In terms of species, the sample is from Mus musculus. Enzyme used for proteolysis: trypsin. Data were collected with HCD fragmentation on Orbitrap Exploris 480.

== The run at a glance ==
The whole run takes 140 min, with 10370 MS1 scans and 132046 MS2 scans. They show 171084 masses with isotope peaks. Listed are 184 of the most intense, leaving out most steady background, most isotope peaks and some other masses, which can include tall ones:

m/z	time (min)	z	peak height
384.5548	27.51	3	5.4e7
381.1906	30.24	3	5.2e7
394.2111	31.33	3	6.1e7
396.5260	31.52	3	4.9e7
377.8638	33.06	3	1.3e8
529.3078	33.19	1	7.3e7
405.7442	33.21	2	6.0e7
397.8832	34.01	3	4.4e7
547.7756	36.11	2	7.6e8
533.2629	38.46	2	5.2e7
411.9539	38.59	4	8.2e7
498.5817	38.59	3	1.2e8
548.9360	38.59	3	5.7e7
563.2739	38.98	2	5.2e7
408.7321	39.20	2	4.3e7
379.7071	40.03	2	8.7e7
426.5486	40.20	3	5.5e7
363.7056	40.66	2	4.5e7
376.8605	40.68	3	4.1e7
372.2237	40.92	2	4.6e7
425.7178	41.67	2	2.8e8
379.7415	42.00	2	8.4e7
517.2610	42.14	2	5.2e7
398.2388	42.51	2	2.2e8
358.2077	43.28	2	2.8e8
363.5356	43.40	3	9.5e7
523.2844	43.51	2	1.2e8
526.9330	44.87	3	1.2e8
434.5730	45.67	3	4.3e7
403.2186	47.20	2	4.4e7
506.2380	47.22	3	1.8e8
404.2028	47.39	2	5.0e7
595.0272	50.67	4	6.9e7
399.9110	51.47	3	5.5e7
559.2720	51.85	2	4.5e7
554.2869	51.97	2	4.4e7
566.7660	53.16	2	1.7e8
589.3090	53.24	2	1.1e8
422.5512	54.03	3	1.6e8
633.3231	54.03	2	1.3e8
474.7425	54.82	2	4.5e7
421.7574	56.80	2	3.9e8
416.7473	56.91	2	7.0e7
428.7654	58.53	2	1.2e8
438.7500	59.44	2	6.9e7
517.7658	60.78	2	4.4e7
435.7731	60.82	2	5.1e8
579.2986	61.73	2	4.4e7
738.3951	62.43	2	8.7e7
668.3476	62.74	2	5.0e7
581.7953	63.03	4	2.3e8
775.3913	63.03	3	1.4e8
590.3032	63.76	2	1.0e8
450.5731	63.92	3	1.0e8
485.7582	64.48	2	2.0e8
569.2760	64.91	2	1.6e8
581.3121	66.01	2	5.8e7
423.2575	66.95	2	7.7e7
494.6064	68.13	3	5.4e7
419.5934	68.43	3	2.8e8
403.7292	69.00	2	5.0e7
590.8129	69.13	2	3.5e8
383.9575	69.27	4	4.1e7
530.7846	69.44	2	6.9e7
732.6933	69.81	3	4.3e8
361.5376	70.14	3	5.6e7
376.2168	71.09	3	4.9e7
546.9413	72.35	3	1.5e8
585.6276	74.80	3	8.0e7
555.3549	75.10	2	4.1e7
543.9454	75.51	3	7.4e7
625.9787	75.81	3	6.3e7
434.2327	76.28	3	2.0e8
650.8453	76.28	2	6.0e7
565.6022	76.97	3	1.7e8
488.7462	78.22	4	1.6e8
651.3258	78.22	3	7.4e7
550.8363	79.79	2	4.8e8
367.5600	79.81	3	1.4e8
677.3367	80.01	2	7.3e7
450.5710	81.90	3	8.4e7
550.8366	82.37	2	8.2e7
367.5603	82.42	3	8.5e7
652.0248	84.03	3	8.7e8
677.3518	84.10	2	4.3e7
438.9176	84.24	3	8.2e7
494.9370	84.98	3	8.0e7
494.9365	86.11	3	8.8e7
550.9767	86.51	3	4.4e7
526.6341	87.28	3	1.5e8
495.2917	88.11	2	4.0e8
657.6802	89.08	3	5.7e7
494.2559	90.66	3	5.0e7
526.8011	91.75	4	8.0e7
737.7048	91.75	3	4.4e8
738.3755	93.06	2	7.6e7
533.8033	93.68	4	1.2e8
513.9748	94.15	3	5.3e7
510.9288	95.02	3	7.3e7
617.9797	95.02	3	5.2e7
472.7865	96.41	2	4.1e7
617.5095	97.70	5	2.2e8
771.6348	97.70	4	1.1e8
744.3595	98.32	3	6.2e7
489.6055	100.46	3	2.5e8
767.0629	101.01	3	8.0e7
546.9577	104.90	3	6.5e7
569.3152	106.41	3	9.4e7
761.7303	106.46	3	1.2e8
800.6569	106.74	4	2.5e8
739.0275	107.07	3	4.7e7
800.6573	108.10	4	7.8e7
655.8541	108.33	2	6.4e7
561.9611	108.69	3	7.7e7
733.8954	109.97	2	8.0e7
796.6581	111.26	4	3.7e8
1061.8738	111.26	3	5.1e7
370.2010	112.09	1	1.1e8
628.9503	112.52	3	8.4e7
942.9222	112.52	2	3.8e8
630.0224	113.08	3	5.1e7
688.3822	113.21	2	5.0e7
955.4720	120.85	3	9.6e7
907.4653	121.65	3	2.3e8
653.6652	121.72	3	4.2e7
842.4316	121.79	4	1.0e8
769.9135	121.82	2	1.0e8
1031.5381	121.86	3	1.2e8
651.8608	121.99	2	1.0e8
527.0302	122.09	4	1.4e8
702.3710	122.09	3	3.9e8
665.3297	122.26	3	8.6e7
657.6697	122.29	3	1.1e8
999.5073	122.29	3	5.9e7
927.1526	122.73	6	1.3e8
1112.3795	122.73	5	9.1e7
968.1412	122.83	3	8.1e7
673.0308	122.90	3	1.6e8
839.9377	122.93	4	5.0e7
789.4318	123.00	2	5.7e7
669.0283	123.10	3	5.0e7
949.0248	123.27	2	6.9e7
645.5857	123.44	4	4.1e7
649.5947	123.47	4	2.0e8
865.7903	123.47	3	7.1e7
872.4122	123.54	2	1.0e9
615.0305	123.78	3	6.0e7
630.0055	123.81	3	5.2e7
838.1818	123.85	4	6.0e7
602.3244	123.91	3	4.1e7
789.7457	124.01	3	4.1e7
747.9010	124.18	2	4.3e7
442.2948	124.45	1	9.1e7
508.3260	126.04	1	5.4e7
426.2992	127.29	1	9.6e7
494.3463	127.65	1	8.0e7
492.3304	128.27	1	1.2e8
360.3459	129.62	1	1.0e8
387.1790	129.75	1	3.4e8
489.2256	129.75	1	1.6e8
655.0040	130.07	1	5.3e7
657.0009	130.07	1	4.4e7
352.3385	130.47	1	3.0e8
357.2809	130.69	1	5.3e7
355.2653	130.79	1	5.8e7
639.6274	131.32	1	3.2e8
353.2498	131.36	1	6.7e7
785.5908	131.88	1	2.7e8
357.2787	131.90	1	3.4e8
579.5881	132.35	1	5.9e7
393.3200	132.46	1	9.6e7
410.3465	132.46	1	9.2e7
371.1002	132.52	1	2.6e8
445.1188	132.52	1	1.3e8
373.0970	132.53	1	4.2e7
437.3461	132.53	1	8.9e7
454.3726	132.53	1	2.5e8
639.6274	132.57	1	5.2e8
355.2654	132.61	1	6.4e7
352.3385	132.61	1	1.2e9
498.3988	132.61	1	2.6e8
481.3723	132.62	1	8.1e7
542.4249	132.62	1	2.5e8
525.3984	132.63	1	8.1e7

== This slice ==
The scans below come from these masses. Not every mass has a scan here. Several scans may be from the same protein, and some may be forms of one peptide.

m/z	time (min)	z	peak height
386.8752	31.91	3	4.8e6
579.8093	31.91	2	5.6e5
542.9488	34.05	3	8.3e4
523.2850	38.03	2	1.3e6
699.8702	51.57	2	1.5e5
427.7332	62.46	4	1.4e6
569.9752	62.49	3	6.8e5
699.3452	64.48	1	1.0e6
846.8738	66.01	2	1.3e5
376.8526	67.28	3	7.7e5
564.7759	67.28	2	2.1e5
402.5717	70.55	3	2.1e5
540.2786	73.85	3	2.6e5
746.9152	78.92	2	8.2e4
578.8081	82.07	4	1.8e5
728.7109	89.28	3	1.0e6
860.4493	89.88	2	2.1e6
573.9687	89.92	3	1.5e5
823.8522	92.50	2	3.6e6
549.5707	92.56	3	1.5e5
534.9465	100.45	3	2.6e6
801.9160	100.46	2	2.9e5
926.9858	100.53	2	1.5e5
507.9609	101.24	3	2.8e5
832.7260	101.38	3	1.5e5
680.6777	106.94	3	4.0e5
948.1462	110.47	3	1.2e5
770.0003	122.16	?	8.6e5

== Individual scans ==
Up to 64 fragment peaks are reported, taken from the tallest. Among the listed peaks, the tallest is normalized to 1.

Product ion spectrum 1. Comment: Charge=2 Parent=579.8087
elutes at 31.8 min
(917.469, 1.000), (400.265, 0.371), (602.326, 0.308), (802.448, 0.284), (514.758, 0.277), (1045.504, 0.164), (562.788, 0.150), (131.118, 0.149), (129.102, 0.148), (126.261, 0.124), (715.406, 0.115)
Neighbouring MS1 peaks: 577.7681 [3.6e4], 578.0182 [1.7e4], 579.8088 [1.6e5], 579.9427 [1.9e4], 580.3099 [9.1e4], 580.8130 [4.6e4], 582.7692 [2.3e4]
Explained peaks:
y8+: 917.469
y3+: 400.265
y5+: 602.326
y7+: 802.448
y9-NH3++: 514.758
y6+: 715.406
Call: IQDSLSDKPR
Posterior probability: 0.99
Not ruled out: none found
From: Serum paraoxonase/lactonase 3 (Pon3, Q62087)

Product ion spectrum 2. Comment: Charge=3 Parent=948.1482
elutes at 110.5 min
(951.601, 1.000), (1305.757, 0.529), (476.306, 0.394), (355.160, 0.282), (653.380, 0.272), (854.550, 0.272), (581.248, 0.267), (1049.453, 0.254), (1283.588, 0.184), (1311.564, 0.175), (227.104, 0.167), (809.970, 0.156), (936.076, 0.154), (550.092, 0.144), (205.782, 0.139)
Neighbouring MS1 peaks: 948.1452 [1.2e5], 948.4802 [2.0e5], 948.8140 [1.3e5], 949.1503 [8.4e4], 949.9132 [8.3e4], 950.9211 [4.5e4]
Explained peaks:
y9+: 951.601
y13+: 1305.757
y9++: 476.306
EPGA internal: 355.160
y13++: 653.380
y8+: 854.550
b10-H2O+: 1049.453
PE internal: 227.104
Call: THLPDDEGTTPFPEPGAEPPLTVGLVR
Posterior probability: 0.60
Not ruled out: none found
From: BLOC-2 complex member HPS6 (Hps6, Q8BLY7), if the peptide is right

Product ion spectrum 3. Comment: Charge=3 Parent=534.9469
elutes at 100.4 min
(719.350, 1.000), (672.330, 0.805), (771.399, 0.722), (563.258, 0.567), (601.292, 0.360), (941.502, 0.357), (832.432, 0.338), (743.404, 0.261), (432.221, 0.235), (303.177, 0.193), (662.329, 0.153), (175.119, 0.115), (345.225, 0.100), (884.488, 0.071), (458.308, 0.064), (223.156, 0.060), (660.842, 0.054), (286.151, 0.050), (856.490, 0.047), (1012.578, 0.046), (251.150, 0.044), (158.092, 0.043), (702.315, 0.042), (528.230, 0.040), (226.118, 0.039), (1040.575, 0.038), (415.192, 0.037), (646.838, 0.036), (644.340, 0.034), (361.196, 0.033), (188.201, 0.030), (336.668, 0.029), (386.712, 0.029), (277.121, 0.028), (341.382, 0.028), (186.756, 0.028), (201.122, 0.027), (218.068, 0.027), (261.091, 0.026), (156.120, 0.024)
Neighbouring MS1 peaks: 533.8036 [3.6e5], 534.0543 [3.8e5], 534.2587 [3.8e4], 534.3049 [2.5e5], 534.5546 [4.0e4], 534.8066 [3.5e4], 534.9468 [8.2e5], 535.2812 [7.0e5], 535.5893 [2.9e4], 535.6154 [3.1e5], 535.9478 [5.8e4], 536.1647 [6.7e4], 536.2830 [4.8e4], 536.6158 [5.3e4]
Explained peaks:
y7+: 719.350
b6+: 672.330
b7+: 771.399
y5+: 563.258
b5+: 601.292
b9+: 941.502
y8+: 832.432
a7+: 743.404
y4+: 432.221
y3+: 303.177
y6+: 662.329
y1+: 175.119
b8+: 884.488
y3-NH3+: 286.151
a8+: 856.490
a10+: 1012.578
y1-NH3+: 158.092
y7-NH3+: 702.315
b10+: 1040.575
y4-NH3+: 415.192
a6+: 644.340
b6++: 336.668
ME internal: 261.091
Call: TRDLDAVLGVMEGAR
Posterior probability: 0.99
Not ruled out: none found
From: 5'-3' exonuclease PLD4 (Pld4, Q8BG07)

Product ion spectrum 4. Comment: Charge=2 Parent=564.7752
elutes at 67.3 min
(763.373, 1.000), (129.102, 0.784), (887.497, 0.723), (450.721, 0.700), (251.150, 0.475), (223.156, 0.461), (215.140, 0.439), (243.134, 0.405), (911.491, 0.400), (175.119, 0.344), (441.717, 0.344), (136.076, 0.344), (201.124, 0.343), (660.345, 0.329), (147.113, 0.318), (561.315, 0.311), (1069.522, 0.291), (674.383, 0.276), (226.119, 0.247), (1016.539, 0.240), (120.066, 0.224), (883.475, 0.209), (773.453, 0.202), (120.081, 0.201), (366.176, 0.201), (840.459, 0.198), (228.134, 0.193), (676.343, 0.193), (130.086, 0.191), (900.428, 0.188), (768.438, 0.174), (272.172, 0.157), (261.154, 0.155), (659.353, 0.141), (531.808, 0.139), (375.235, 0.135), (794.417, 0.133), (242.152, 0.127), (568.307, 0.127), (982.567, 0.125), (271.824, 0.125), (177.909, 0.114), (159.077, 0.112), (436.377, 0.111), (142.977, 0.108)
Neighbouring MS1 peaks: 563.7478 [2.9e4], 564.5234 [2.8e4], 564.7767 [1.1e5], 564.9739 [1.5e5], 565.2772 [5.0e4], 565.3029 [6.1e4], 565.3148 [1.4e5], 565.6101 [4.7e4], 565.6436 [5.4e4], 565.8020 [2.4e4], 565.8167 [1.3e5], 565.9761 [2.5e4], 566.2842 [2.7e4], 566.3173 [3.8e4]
Explained peaks:
y6+: 763.373
y7++: 450.721
y1+: 175.119
y7-H2O++: 441.717
a2+: 201.124
y4+: 561.315
b3+: 366.176
y5+: 676.343
y7+: 900.428
y3+: 375.235
Call: DLHSDWLSR
Posterior probability: 0.99
Not ruled out: none found
From: N(4)-(beta-N-acetylglucosaminyl)-L-asparaginase (Aga, Q64191)

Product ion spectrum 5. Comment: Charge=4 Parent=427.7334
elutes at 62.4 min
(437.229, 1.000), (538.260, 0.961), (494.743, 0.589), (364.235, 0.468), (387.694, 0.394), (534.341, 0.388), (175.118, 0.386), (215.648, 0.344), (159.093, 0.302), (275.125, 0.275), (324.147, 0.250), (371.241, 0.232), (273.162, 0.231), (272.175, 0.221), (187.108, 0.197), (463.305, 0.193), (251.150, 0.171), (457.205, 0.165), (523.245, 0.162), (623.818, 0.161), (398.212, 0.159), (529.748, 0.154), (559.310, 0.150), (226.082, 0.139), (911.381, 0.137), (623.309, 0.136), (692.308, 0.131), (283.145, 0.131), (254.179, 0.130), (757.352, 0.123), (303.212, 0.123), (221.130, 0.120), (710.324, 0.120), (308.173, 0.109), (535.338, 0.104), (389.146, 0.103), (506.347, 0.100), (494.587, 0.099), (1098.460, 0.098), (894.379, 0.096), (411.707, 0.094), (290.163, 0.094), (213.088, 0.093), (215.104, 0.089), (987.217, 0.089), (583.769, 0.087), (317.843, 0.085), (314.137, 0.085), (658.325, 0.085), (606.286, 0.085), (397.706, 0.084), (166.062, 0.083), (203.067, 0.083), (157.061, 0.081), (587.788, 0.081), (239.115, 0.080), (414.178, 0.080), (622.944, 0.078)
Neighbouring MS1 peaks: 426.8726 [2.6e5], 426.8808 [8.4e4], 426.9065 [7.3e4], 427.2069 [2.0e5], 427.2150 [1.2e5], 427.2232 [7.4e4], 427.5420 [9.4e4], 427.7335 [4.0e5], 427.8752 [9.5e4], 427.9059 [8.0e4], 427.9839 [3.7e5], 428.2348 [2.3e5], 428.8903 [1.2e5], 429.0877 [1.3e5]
Explained peaks:
y7++: 437.229
y9++: 538.260
y8++: 494.743
b3+: 364.235
y6++: 387.694
b5+: 534.341
y1+: 175.118
y3++: 215.648
y4++: 273.162
VS internal: 187.108
b4+: 463.305
LH internal: 251.150
y9-NH3++: 529.748
y11++: 623.309
y6-NH3+: 757.352
HVA internal: 308.173
a5+: 506.347
y13+++: 494.587
DV internal: 215.104
SD internal: 203.067
y10++: 587.788
Call: LLHVAVSDVNDDVRR
Posterior probability: 0.99
Not ruled out: none found
From: 26S proteasome non-ATPase regulatory subunit 1 (Psmd1, Q3TXS7)

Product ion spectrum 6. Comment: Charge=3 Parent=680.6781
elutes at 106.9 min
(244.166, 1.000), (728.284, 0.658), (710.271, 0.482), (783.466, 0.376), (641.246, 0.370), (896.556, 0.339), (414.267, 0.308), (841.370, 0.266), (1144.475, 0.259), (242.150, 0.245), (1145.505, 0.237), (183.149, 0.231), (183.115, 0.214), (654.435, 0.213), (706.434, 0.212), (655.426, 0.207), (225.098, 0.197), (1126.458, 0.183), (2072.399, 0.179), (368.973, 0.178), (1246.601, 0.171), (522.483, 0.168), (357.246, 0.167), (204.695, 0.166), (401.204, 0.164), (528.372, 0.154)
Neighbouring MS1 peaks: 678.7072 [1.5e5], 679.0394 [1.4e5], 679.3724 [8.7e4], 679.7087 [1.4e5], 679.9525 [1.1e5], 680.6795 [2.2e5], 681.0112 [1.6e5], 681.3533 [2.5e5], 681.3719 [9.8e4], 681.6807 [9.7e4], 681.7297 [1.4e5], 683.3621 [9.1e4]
Explained peaks:
y2+: 244.166
b7+: 728.284
b7-H2O+: 710.271
y7+: 783.466
b6+: 641.246
y8+: 896.556
y4+: 414.267
b8+: 841.370
b11+: 1144.475
LQ internal: 242.150
b2+: 225.098
b11-H2O+: 1126.458
y3+: 357.246
Call: HSVDSDSLSSELQQLGLPK
Posterior probability: 0.99
Not ruled out: none found
From: COMM domain-containing protein 4 (Commd4, Q9CQ02)

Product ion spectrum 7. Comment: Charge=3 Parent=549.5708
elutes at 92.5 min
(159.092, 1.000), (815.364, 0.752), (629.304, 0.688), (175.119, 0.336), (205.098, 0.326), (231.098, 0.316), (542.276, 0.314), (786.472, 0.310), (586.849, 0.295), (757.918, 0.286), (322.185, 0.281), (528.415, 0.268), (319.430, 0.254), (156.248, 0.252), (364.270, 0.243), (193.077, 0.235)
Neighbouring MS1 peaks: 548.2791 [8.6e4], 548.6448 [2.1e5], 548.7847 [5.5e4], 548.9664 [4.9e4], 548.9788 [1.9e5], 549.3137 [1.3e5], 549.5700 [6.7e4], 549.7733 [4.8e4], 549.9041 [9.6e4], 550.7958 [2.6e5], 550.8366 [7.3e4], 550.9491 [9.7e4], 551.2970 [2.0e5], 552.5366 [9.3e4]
Explained peaks:
Imm-W: 159.092
y7+: 815.364
y5+: 629.304
y1+: 175.119
y4+: 542.276
y2+: 322.185
Call: NSWGSNWGESGYFR
Posterior probability: 0.90
Not ruled out: none found
From: Dipeptidyl peptidase 1 (Ctsc, P97821)

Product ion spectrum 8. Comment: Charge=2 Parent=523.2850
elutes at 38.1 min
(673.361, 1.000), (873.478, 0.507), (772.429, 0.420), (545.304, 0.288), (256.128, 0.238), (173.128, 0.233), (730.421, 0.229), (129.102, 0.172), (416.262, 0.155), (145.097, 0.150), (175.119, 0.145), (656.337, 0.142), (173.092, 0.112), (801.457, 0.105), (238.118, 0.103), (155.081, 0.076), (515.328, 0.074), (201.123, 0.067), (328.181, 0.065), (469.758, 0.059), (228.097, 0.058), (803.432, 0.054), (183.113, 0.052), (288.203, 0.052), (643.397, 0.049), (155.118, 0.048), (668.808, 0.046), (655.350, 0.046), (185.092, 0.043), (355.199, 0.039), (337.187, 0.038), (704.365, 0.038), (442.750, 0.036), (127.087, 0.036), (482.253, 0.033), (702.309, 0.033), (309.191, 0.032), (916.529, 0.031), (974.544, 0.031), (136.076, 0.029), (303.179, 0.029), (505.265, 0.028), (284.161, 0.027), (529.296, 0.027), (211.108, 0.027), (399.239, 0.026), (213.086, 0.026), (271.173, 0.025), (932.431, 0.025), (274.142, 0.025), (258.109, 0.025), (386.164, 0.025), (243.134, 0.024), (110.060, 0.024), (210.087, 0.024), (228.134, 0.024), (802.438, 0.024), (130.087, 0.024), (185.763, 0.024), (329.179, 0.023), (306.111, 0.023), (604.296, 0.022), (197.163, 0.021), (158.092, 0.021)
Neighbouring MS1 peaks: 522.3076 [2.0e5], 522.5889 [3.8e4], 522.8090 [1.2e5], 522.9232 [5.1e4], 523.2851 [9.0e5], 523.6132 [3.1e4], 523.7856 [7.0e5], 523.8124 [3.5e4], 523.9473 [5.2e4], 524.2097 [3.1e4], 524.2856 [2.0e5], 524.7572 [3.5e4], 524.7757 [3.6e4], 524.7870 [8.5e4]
Explained peaks:
y5+: 673.361
y7+: 873.478
y6+: 772.429
y4+: 545.304
b3-H2O+: 256.128
TV-CO internal: 173.128
y3+: 416.262
a2+: 145.097
y1+: 175.119
y5-NH3+: 656.337
b2+: 173.092
b2-H2O+: 155.081
TV internal: 201.123
y5-H2O++: 328.181
TV-H2O internal: 183.113
y2+: 288.203
y5-H2O+: 655.350
b4-H2O+: 355.199
y5++: 337.187
y8+: 974.544
y3-NH3+: 399.239
y2-NH3+: 271.173
b3+: 274.142
QE internal: 258.109
QEQ internal: 386.164
VQ internal: 228.134
y1-NH3+: 158.092
Call: ATTVQEQLR
Posterior probability: 0.99
Not ruled out: none found
From: 5'-3' exonuclease PLD4 (Pld4, Q8BG07)

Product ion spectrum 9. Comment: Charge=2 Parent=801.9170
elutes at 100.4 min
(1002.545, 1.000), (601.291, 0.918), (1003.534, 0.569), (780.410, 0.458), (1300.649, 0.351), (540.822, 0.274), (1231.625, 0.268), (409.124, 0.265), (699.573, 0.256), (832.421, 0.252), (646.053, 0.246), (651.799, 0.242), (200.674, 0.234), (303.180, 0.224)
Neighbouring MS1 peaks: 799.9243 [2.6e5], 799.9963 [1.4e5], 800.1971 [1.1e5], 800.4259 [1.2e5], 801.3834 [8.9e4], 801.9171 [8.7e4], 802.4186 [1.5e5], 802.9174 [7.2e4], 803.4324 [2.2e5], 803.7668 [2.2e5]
The same neutral mass as scan 3, at another charge and at about the same time. The peaks in common include scan 3's b5+, y3+ and y8+.
Explained peaks:
y10+: 1002.545
b5+: 601.291
b12+: 1300.649
y8+: 832.421
y3+: 303.180
Call: TRDLDAVLGVMEGAR
Posterior probability: 0.60
Not ruled out: none found
From: 5'-3' exonuclease PLD4 (Pld4, Q8BG07), if the peptide is right

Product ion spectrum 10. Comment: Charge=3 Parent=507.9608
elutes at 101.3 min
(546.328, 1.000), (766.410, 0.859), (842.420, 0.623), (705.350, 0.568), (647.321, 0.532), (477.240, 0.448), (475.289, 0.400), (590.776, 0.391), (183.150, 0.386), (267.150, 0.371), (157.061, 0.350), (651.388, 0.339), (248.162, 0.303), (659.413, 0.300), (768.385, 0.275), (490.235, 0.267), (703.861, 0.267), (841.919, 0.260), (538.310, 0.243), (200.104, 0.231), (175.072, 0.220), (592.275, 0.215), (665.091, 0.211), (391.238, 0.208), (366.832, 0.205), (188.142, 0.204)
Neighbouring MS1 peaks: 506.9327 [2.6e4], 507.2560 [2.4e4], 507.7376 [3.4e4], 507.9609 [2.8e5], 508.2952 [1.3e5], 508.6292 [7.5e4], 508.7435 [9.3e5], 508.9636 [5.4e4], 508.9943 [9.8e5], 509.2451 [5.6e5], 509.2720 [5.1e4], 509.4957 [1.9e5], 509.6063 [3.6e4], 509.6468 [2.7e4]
Explained peaks:
y6+: 546.328
b6+: 766.410
y5+: 475.289
b5+: 651.388
y2+: 248.162
y7+: 659.413
b4+: 538.310
AGA internal: 200.104
b3+: 391.238
Call: KYVFLDPLAGAVTK
Posterior probability: 0.99
Not ruled out: none found
From: WASH complex subunit 1 (Washc1, Q8VDD8)

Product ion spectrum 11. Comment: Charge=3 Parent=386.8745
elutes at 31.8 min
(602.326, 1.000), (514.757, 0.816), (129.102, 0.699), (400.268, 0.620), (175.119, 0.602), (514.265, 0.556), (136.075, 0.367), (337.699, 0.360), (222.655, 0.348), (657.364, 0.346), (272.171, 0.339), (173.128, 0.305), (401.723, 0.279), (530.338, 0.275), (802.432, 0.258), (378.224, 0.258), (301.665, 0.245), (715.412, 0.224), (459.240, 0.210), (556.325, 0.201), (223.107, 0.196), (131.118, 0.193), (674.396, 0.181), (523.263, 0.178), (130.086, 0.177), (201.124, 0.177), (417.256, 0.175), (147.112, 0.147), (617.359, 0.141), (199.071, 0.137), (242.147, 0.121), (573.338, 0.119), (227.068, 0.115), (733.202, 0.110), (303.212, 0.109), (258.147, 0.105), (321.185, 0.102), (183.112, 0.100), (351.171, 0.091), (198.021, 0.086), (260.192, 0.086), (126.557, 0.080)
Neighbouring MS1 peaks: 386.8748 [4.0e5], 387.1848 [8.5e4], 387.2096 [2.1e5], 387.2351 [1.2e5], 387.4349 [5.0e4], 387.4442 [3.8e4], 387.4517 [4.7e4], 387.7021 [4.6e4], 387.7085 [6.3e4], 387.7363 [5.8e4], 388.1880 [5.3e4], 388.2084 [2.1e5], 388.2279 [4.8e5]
The same neutral mass as scan 1, in a different charge state and at about the same time. Shared peaks include that scan's y3+, y5+, y6+ and y7+.
Explained peaks:
y5+: 602.326
y9-NH3++: 514.757
y3+: 400.268
y1+: 175.119
y9-H2O++: 514.265
y2+: 272.171
SL-CO internal: 173.128
y7++: 401.723
y7+: 802.432
y5++: 301.665
y6+: 715.412
y8++: 459.240
y9++: 523.263
SL internal: 201.124
b2+: 242.147
y4++: 258.147
SL-H2O internal: 183.112
Call: IQDSLSDKPR
Posterior probability: 0.99
Not ruled out: none found
From: Serum paraoxonase/lactonase 3 (Pon3, Q62087)

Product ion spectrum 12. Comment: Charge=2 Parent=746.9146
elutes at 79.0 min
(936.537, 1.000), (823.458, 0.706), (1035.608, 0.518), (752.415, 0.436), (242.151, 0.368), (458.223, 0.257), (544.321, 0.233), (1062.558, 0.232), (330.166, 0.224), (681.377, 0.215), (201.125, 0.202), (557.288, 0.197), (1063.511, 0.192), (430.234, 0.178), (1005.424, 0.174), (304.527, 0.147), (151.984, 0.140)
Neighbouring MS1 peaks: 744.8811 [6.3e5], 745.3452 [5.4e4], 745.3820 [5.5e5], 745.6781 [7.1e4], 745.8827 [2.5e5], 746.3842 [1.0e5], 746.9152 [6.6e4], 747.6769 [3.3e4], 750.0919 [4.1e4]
Explained peaks:
y9+: 936.537
y8+: 823.458
y10+: 1035.608
y7+: 752.415
LQ internal: 242.151
b4+: 458.223
y5+: 544.321
b3+: 330.166
y6+: 681.377
b5+: 557.288
Call: TDLQVLAAHGAQIR
Posterior probability: 0.99
Not ruled out: none found
From: 5'-3' exonuclease PLD4 (Pld4, Q8BG07)

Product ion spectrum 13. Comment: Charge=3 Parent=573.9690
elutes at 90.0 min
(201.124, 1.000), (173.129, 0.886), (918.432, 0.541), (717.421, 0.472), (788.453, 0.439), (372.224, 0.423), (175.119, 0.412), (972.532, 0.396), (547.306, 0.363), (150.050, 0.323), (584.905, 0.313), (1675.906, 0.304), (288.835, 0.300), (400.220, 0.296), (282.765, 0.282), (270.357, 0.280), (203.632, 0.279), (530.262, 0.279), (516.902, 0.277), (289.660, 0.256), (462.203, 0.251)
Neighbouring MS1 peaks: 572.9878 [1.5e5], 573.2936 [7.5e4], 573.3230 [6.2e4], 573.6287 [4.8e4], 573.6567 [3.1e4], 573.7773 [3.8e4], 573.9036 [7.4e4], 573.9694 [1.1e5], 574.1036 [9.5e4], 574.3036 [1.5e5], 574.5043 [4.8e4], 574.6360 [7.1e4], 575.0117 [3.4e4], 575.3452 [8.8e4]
Explained peaks:
b2+: 201.124
a2+: 173.129
y7+: 717.421
y8+: 788.453
a4+: 372.224
y10+: 972.532
y5+: 547.306
b4+: 400.220
b5-NH3+: 530.262
Call: SLQAFSNPSAGISVDVK
Posterior probability: 0.90
Not ruled out: none found
From: 5'-3' exonuclease PLD4 (Pld4, Q8BG07)

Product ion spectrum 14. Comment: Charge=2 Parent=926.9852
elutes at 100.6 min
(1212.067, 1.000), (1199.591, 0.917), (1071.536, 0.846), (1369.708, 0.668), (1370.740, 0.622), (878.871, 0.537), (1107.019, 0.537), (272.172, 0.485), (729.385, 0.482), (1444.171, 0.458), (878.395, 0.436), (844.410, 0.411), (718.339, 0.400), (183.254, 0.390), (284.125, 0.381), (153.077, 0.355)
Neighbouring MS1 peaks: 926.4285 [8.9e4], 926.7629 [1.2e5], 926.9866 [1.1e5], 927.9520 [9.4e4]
Explained peaks:
y12+: 1199.591
y11+: 1071.536
y14+: 1369.708
y7+: 729.385
y8+: 844.410
Call: LELQGIQGAVDHAAAFGR
Posterior probability: 0.90
Not ruled out: none found
From: Glyoxalase domain-containing protein 4 (Glod4, Q9CPV4)

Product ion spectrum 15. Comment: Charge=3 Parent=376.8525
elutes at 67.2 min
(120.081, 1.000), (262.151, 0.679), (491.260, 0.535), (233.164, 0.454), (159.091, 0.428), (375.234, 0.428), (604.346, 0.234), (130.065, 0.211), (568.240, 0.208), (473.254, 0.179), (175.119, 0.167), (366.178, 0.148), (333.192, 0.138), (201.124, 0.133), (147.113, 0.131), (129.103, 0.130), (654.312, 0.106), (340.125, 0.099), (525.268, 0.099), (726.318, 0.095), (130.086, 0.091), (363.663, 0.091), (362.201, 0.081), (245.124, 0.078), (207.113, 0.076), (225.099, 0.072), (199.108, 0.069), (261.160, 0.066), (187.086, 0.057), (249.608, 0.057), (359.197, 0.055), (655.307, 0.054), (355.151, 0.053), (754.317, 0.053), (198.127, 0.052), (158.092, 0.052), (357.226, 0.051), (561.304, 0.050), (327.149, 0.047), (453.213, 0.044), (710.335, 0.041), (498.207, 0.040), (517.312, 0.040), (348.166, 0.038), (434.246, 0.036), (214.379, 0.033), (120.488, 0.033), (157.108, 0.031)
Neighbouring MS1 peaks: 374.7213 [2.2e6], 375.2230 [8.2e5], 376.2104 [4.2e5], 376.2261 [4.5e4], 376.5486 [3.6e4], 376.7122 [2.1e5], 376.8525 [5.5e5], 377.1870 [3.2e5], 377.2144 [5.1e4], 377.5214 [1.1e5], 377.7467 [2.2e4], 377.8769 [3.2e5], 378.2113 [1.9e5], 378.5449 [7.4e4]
The same neutral mass as scan 4, at another charge and at about the same time. Recurring here: that scan's b3+, y1+, y3+ and y4+.
Explained peaks:
y2+: 262.151
Imm-W: 159.091
y3+: 375.234
b5+: 568.240
y1+: 175.119
b3+: 366.178
a2+: 201.124
HSD internal: 340.125
a6+: 726.318
y2-NH3+: 245.124
b6+: 754.317
y1-NH3+: 158.092
y3-H2O+: 357.226
y4+: 561.304
b4+: 453.213
b3-H2O+: 348.166
y1-H2O+: 157.108
Call: DLHSDWLSR
Posterior probability: 0.99
Not ruled out: none found
From: N(4)-(beta-N-acetylglucosaminyl)-L-asparaginase (Aga, Q64191)

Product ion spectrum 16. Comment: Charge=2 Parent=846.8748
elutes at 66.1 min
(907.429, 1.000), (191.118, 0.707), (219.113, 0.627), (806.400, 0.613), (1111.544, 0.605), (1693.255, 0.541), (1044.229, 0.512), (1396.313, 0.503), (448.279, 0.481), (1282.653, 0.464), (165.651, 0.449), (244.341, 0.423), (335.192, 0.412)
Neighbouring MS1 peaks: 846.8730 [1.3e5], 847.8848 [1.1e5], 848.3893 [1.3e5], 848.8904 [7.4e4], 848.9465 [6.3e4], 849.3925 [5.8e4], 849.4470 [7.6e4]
Explained peaks:
y8+: 907.429
a2+: 191.118
b2+: 219.113
y7+: 806.400
y10+: 1111.544
y4+: 448.279
y3+: 335.192
Call: FAESM(ox)GFTNEDLSTK
Posterior probability: 0.90
Not ruled out: none found
From: N(4)-(beta-N-acetylglucosaminyl)-L-asparaginase (Aga, Q64191)

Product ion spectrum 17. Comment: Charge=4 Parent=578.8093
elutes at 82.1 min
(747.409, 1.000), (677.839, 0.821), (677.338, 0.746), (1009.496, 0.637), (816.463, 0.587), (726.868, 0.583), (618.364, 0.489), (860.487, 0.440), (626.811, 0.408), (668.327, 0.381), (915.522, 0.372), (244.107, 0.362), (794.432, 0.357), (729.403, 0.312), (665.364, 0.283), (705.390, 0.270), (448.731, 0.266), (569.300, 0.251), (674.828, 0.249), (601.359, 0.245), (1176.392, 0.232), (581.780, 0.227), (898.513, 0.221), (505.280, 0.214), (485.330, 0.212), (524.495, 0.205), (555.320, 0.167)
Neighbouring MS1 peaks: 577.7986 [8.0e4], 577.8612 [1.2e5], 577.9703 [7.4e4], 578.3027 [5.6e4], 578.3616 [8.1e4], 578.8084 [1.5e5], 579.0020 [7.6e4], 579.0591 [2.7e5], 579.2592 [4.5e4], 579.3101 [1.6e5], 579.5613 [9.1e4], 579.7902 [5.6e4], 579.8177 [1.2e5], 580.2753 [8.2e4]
Explained peaks:
b7+: 747.409
y12++ 13C: 677.839
y12++: 677.338
y9+: 1009.496
y13++: 726.868
b6+: 618.364
b8+: 860.487
y11++: 626.811
y12-H2O++: 668.327
b7-H2O+: 729.403
y6+: 665.364
y10++: 569.300
b5+: 505.280
Call: KFGATLEIVTDKSQEGSQFVK
Posterior probability: 0.90
Not ruled out: none found
From: Eukaryotic peptide chain release factor subunit 1 (Etf1, Q8BWY3)

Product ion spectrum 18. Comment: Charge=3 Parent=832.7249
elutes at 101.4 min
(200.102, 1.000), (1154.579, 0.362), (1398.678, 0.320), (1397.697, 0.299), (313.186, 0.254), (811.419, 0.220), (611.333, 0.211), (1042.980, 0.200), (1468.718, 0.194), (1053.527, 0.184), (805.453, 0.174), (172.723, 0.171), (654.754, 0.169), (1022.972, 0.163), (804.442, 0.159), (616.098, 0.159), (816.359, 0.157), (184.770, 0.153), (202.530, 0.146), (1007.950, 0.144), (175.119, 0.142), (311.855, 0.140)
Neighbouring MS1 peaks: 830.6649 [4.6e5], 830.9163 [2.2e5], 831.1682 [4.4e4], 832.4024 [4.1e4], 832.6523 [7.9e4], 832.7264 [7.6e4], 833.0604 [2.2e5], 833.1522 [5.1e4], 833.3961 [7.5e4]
Explained peaks:
b2+: 200.102
y10+: 1154.579
y12+: 1397.697
b3+: 313.186
y7+: 811.419
y5+: 611.333
y19++: 1042.980
y13+: 1468.718
y9+: 1053.527
y1+: 175.119
Call: AQLVAGDDEEAGWTELAEHEVAR
Posterior probability: 0.90
Not ruled out: none found
From: BLOC-2 complex member HPS6 (Hps6, Q8BLY7)

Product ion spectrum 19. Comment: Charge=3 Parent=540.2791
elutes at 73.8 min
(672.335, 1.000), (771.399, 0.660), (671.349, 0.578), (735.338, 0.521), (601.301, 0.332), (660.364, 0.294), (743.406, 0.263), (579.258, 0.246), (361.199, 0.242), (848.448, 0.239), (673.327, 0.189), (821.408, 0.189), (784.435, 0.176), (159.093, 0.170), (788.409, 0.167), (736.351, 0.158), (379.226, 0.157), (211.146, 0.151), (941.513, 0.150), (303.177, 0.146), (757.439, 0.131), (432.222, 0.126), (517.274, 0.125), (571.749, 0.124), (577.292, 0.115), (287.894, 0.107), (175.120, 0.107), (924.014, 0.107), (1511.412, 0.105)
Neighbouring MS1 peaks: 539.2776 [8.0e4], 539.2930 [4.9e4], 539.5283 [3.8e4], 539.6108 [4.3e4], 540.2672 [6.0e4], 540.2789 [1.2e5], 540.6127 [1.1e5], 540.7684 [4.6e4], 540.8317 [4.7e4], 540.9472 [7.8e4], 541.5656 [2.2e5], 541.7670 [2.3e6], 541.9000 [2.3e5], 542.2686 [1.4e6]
Against scan 3, this peptide measures about 16.00 Da heavier. Recurring here: that scan's b5+, b6+, b7+, b9+, y1+, y3+ and y4+. Shifted by that mass: scan 3's y5+ to 579.258, y7+ to 735.338.
Explained peaks:
b6+: 672.335
b7+: 771.399
y7-CH4SO+: 671.349
y7+: 735.338
b5+: 601.301
a7+: 743.406
y5+: 579.258
y8-CH4SO+: 784.435
b9+: 941.513
y3+: 303.177
y4+: 432.222
y1+: 175.120
Call: TRDLDAVLGVM(ox)EGAR
Posterior probability: 0.99
Not ruled out: none found
From: 5'-3' exonuclease PLD4 (Pld4, Q8BG07)

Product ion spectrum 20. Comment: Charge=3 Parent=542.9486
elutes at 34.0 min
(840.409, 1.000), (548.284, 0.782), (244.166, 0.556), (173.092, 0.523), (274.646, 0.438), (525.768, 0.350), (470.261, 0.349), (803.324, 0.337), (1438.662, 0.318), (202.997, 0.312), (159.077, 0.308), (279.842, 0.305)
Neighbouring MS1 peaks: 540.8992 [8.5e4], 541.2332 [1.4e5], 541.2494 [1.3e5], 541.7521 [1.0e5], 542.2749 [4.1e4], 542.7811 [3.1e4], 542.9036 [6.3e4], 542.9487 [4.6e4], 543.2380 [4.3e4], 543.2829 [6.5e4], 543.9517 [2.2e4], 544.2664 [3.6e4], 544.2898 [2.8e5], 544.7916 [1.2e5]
Explained peaks:
y8+: 840.409
y2+: 244.166
b2+: 173.092
y4+: 470.261
AS internal: 159.077
Call: TASAVAGKTPDASPEPK
Posterior probability: 0.90
Not ruled out: none found
From: 26S proteasome non-ATPase regulatory subunit 1 (Psmd1, Q3TXS7)

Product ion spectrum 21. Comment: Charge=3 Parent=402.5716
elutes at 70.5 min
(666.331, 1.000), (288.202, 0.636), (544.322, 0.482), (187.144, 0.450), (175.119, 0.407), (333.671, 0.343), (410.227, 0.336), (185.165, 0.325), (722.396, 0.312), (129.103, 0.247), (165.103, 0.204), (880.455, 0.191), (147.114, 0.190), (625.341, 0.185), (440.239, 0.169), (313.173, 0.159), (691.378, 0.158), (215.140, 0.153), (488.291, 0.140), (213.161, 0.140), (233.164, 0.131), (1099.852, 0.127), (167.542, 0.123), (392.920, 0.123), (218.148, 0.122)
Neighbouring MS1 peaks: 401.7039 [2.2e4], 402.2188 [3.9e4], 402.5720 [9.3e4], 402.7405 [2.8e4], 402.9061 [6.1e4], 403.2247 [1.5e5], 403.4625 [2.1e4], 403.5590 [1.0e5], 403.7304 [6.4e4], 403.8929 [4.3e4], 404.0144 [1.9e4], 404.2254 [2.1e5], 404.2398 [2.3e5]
Explained peaks:
y5+: 666.331
y1+: 175.119
y5++: 333.671
a2+: 185.165
y7+: 880.455
y3+: 440.239
b2+: 213.161
Call: VLLTLPEQHR
Posterior probability: 0.99
Not ruled out: none found
From: Zinc finger FYVE domain-containing protein 26 (Zfyve26, Q5DU37)

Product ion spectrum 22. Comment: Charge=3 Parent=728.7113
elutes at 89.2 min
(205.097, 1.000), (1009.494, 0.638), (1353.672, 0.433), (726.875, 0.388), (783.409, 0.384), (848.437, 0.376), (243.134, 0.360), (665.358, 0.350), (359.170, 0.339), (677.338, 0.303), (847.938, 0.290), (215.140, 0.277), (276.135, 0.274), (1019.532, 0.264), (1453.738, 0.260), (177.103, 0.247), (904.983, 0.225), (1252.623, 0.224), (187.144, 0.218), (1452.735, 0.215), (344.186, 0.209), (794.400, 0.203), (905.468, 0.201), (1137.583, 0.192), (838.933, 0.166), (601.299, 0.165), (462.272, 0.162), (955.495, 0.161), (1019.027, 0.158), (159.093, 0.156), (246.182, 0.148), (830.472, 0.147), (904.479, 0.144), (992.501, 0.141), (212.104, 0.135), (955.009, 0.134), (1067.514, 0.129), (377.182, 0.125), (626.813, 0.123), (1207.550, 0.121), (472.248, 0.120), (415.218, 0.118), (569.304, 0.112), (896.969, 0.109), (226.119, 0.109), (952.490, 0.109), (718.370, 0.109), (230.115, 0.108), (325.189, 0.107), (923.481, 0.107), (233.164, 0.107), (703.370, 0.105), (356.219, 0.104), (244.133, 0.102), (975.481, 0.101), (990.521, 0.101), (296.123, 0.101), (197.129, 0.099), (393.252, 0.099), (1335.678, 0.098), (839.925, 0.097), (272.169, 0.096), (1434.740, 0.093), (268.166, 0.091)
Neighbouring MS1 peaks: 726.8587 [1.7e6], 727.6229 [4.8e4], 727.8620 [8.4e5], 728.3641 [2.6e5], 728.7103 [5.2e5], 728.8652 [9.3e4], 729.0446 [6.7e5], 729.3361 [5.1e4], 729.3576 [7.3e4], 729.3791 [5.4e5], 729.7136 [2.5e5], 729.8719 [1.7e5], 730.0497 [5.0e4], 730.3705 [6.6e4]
Compared with scan 17, this peptide measures about 128.10 Da lighter. The peaks in common include that scan's y6+, y9+, y10++, y11++, y12++ and y13++. Shifted by that mass: scan 17's b5+ to 377.182 (b4+ here).
Explained peaks:
b2+: 205.097
y9+: 1009.494
y12+: 1353.672
y13++: 726.875
y14++: 783.409
y15++ 13C: 848.437
LE internal: 243.134
y6+: 665.358
b4-H2O+: 359.170
y12++: 677.338
y15++: 847.938
TL internal: 215.140
b3+: 276.135
y19++ 13C: 1019.532
y13+ 13C: 1453.738
a2+: 177.103
y16++ 13C: 904.983
y11+: 1252.623
TL-CO internal: 187.144
y13+: 1452.735
y7+: 794.400
y10+: 1137.583
y15-H2O++: 838.933
b6-H2O+: 601.299
y19++: 1019.027
y2+: 246.182
y16++: 904.479
GAT-H2O internal: 212.104
y17++: 955.009
b4+: 377.182
y11++: 626.813
b5-H2O+: 472.248
ATLE internal: 415.218
y10++: 569.304
y13-NH3++: 718.370
GAT internal: 230.115
LEI internal: 356.219
y18++: 990.521
y3++: 197.129
y3+: 393.252
y12-H2O+: 1335.678
y13-H2O+: 1434.740
Call: FGATLEIVTDKSQEGSQFVK
Posterior probability: 0.99
Not ruled out: none found
From: Eukaryotic peptide chain release factor subunit 1 (Etf1, Q8BWY3)

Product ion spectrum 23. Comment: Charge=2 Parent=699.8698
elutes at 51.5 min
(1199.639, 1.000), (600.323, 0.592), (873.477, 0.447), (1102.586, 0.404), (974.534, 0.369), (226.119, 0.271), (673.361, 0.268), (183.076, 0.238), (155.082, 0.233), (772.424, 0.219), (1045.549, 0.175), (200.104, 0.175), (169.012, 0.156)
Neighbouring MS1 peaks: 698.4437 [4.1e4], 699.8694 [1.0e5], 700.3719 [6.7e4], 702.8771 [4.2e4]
Relative to scan 8, this peptide measures about 353.17 Da heavier. Recurring here: that scan's y5+, y6+, y7+ and y8+.
Explained peaks:
y11+: 1199.639
y11++: 600.323
y7+: 873.477
y10+: 1102.586
y8+: 974.534
QP internal: 226.119
y5+: 673.361
b2-NH3+: 183.076
PG internal: 155.082
y6+: 772.424
y9+: 1045.549
b2+: 200.104
Call: AQPGATTVQEQLR
Posterior probability: 0.99
Not ruled out: none found
From: 5'-3' exonuclease PLD4 (Pld4, Q8BG07)

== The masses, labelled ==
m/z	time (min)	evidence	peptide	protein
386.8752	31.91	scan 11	IQDSLSDKPR	Pon3
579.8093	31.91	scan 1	IQDSLSDKPR	Pon3
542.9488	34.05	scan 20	TASAVAGKTPDASPEPK	Psmd1
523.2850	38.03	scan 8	ATTVQEQLR	Pld4
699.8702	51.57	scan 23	AQPGATTVQEQLR	Pld4
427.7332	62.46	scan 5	LLHVAVSDVNDDVRR	Psmd1
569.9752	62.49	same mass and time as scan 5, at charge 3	LLHVAVSDVNDDVRR	Psmd1
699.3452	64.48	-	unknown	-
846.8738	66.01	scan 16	FAESM(ox)GFTNEDLSTK	Aga
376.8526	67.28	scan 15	DLHSDWLSR	Aga
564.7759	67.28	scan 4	DLHSDWLSR	Aga
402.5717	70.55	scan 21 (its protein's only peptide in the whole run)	VLLTLPEQHR	Zfyve26 (rests on one peptide)
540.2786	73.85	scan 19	TRDLDAVLGVM(ox)EGAR	Pld4
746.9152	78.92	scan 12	TDLQVLAAHGAQIR	Pld4
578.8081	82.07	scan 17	KFGATLEIVTDKSQEGSQFVK	Etf1
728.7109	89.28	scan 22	FGATLEIVTDKSQEGSQFVK	Etf1
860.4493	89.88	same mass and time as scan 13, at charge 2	SLQAFSNPSAGISVDVK	Pld4
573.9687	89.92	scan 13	SLQAFSNPSAGISVDVK	Pld4
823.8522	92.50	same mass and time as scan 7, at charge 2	NSWGSNWGESGYFR	Ctsc
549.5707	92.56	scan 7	NSWGSNWGESGYFR	Ctsc
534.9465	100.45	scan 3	TRDLDAVLGVMEGAR	Pld4
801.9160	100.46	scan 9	TRDLDAVLGVMEGAR (uncertain)	Pld4, if the peptide is right
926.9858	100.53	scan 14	LELQGIQGAVDHAAAFGR	Glod4
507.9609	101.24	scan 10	KYVFLDPLAGAVTK	Washc1
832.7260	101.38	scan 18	AQLVAGDDEEAGWTELAEHEVAR	Hps6
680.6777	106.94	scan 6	HSVDSDSLSSELQQLGLPK	Commd4
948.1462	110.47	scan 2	THLPDDEGTTPFPEPGAEPPLTVGLVR (uncertain)	Hps6, if the peptide is right
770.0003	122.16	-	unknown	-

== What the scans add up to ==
- Scans 3, 8, 12, 13, 19 and 23: 5 peptides of 5'-3' exonuclease PLD4 (Pld4, Q8BG07). These scans cover residues 186-199, 316-330, 391-407 and 465-477 of its 503 residues. Scan 9 may belong here too.
- Scans 4, 15 and 16: 2 peptides of N(4)-(beta-N-acetylglucosaminyl)-L-asparaginase (Aga, Q64191). These scans cover residues 135-149 and 153-161 of its 346 residues.
- Scans 5 and 20: 2 peptides of 26S proteasome non-ATPase regulatory subunit 1 (Psmd1, Q3TXS7). These scans cover residues 303-319 and 602-616 of its 953 residues.
- Scans 17 and 22: 2 peptides of Eukaryotic peptide chain release factor subunit 1 (Etf1, Q8BWY3). These scans cover residues 384-404 of its 437 residues.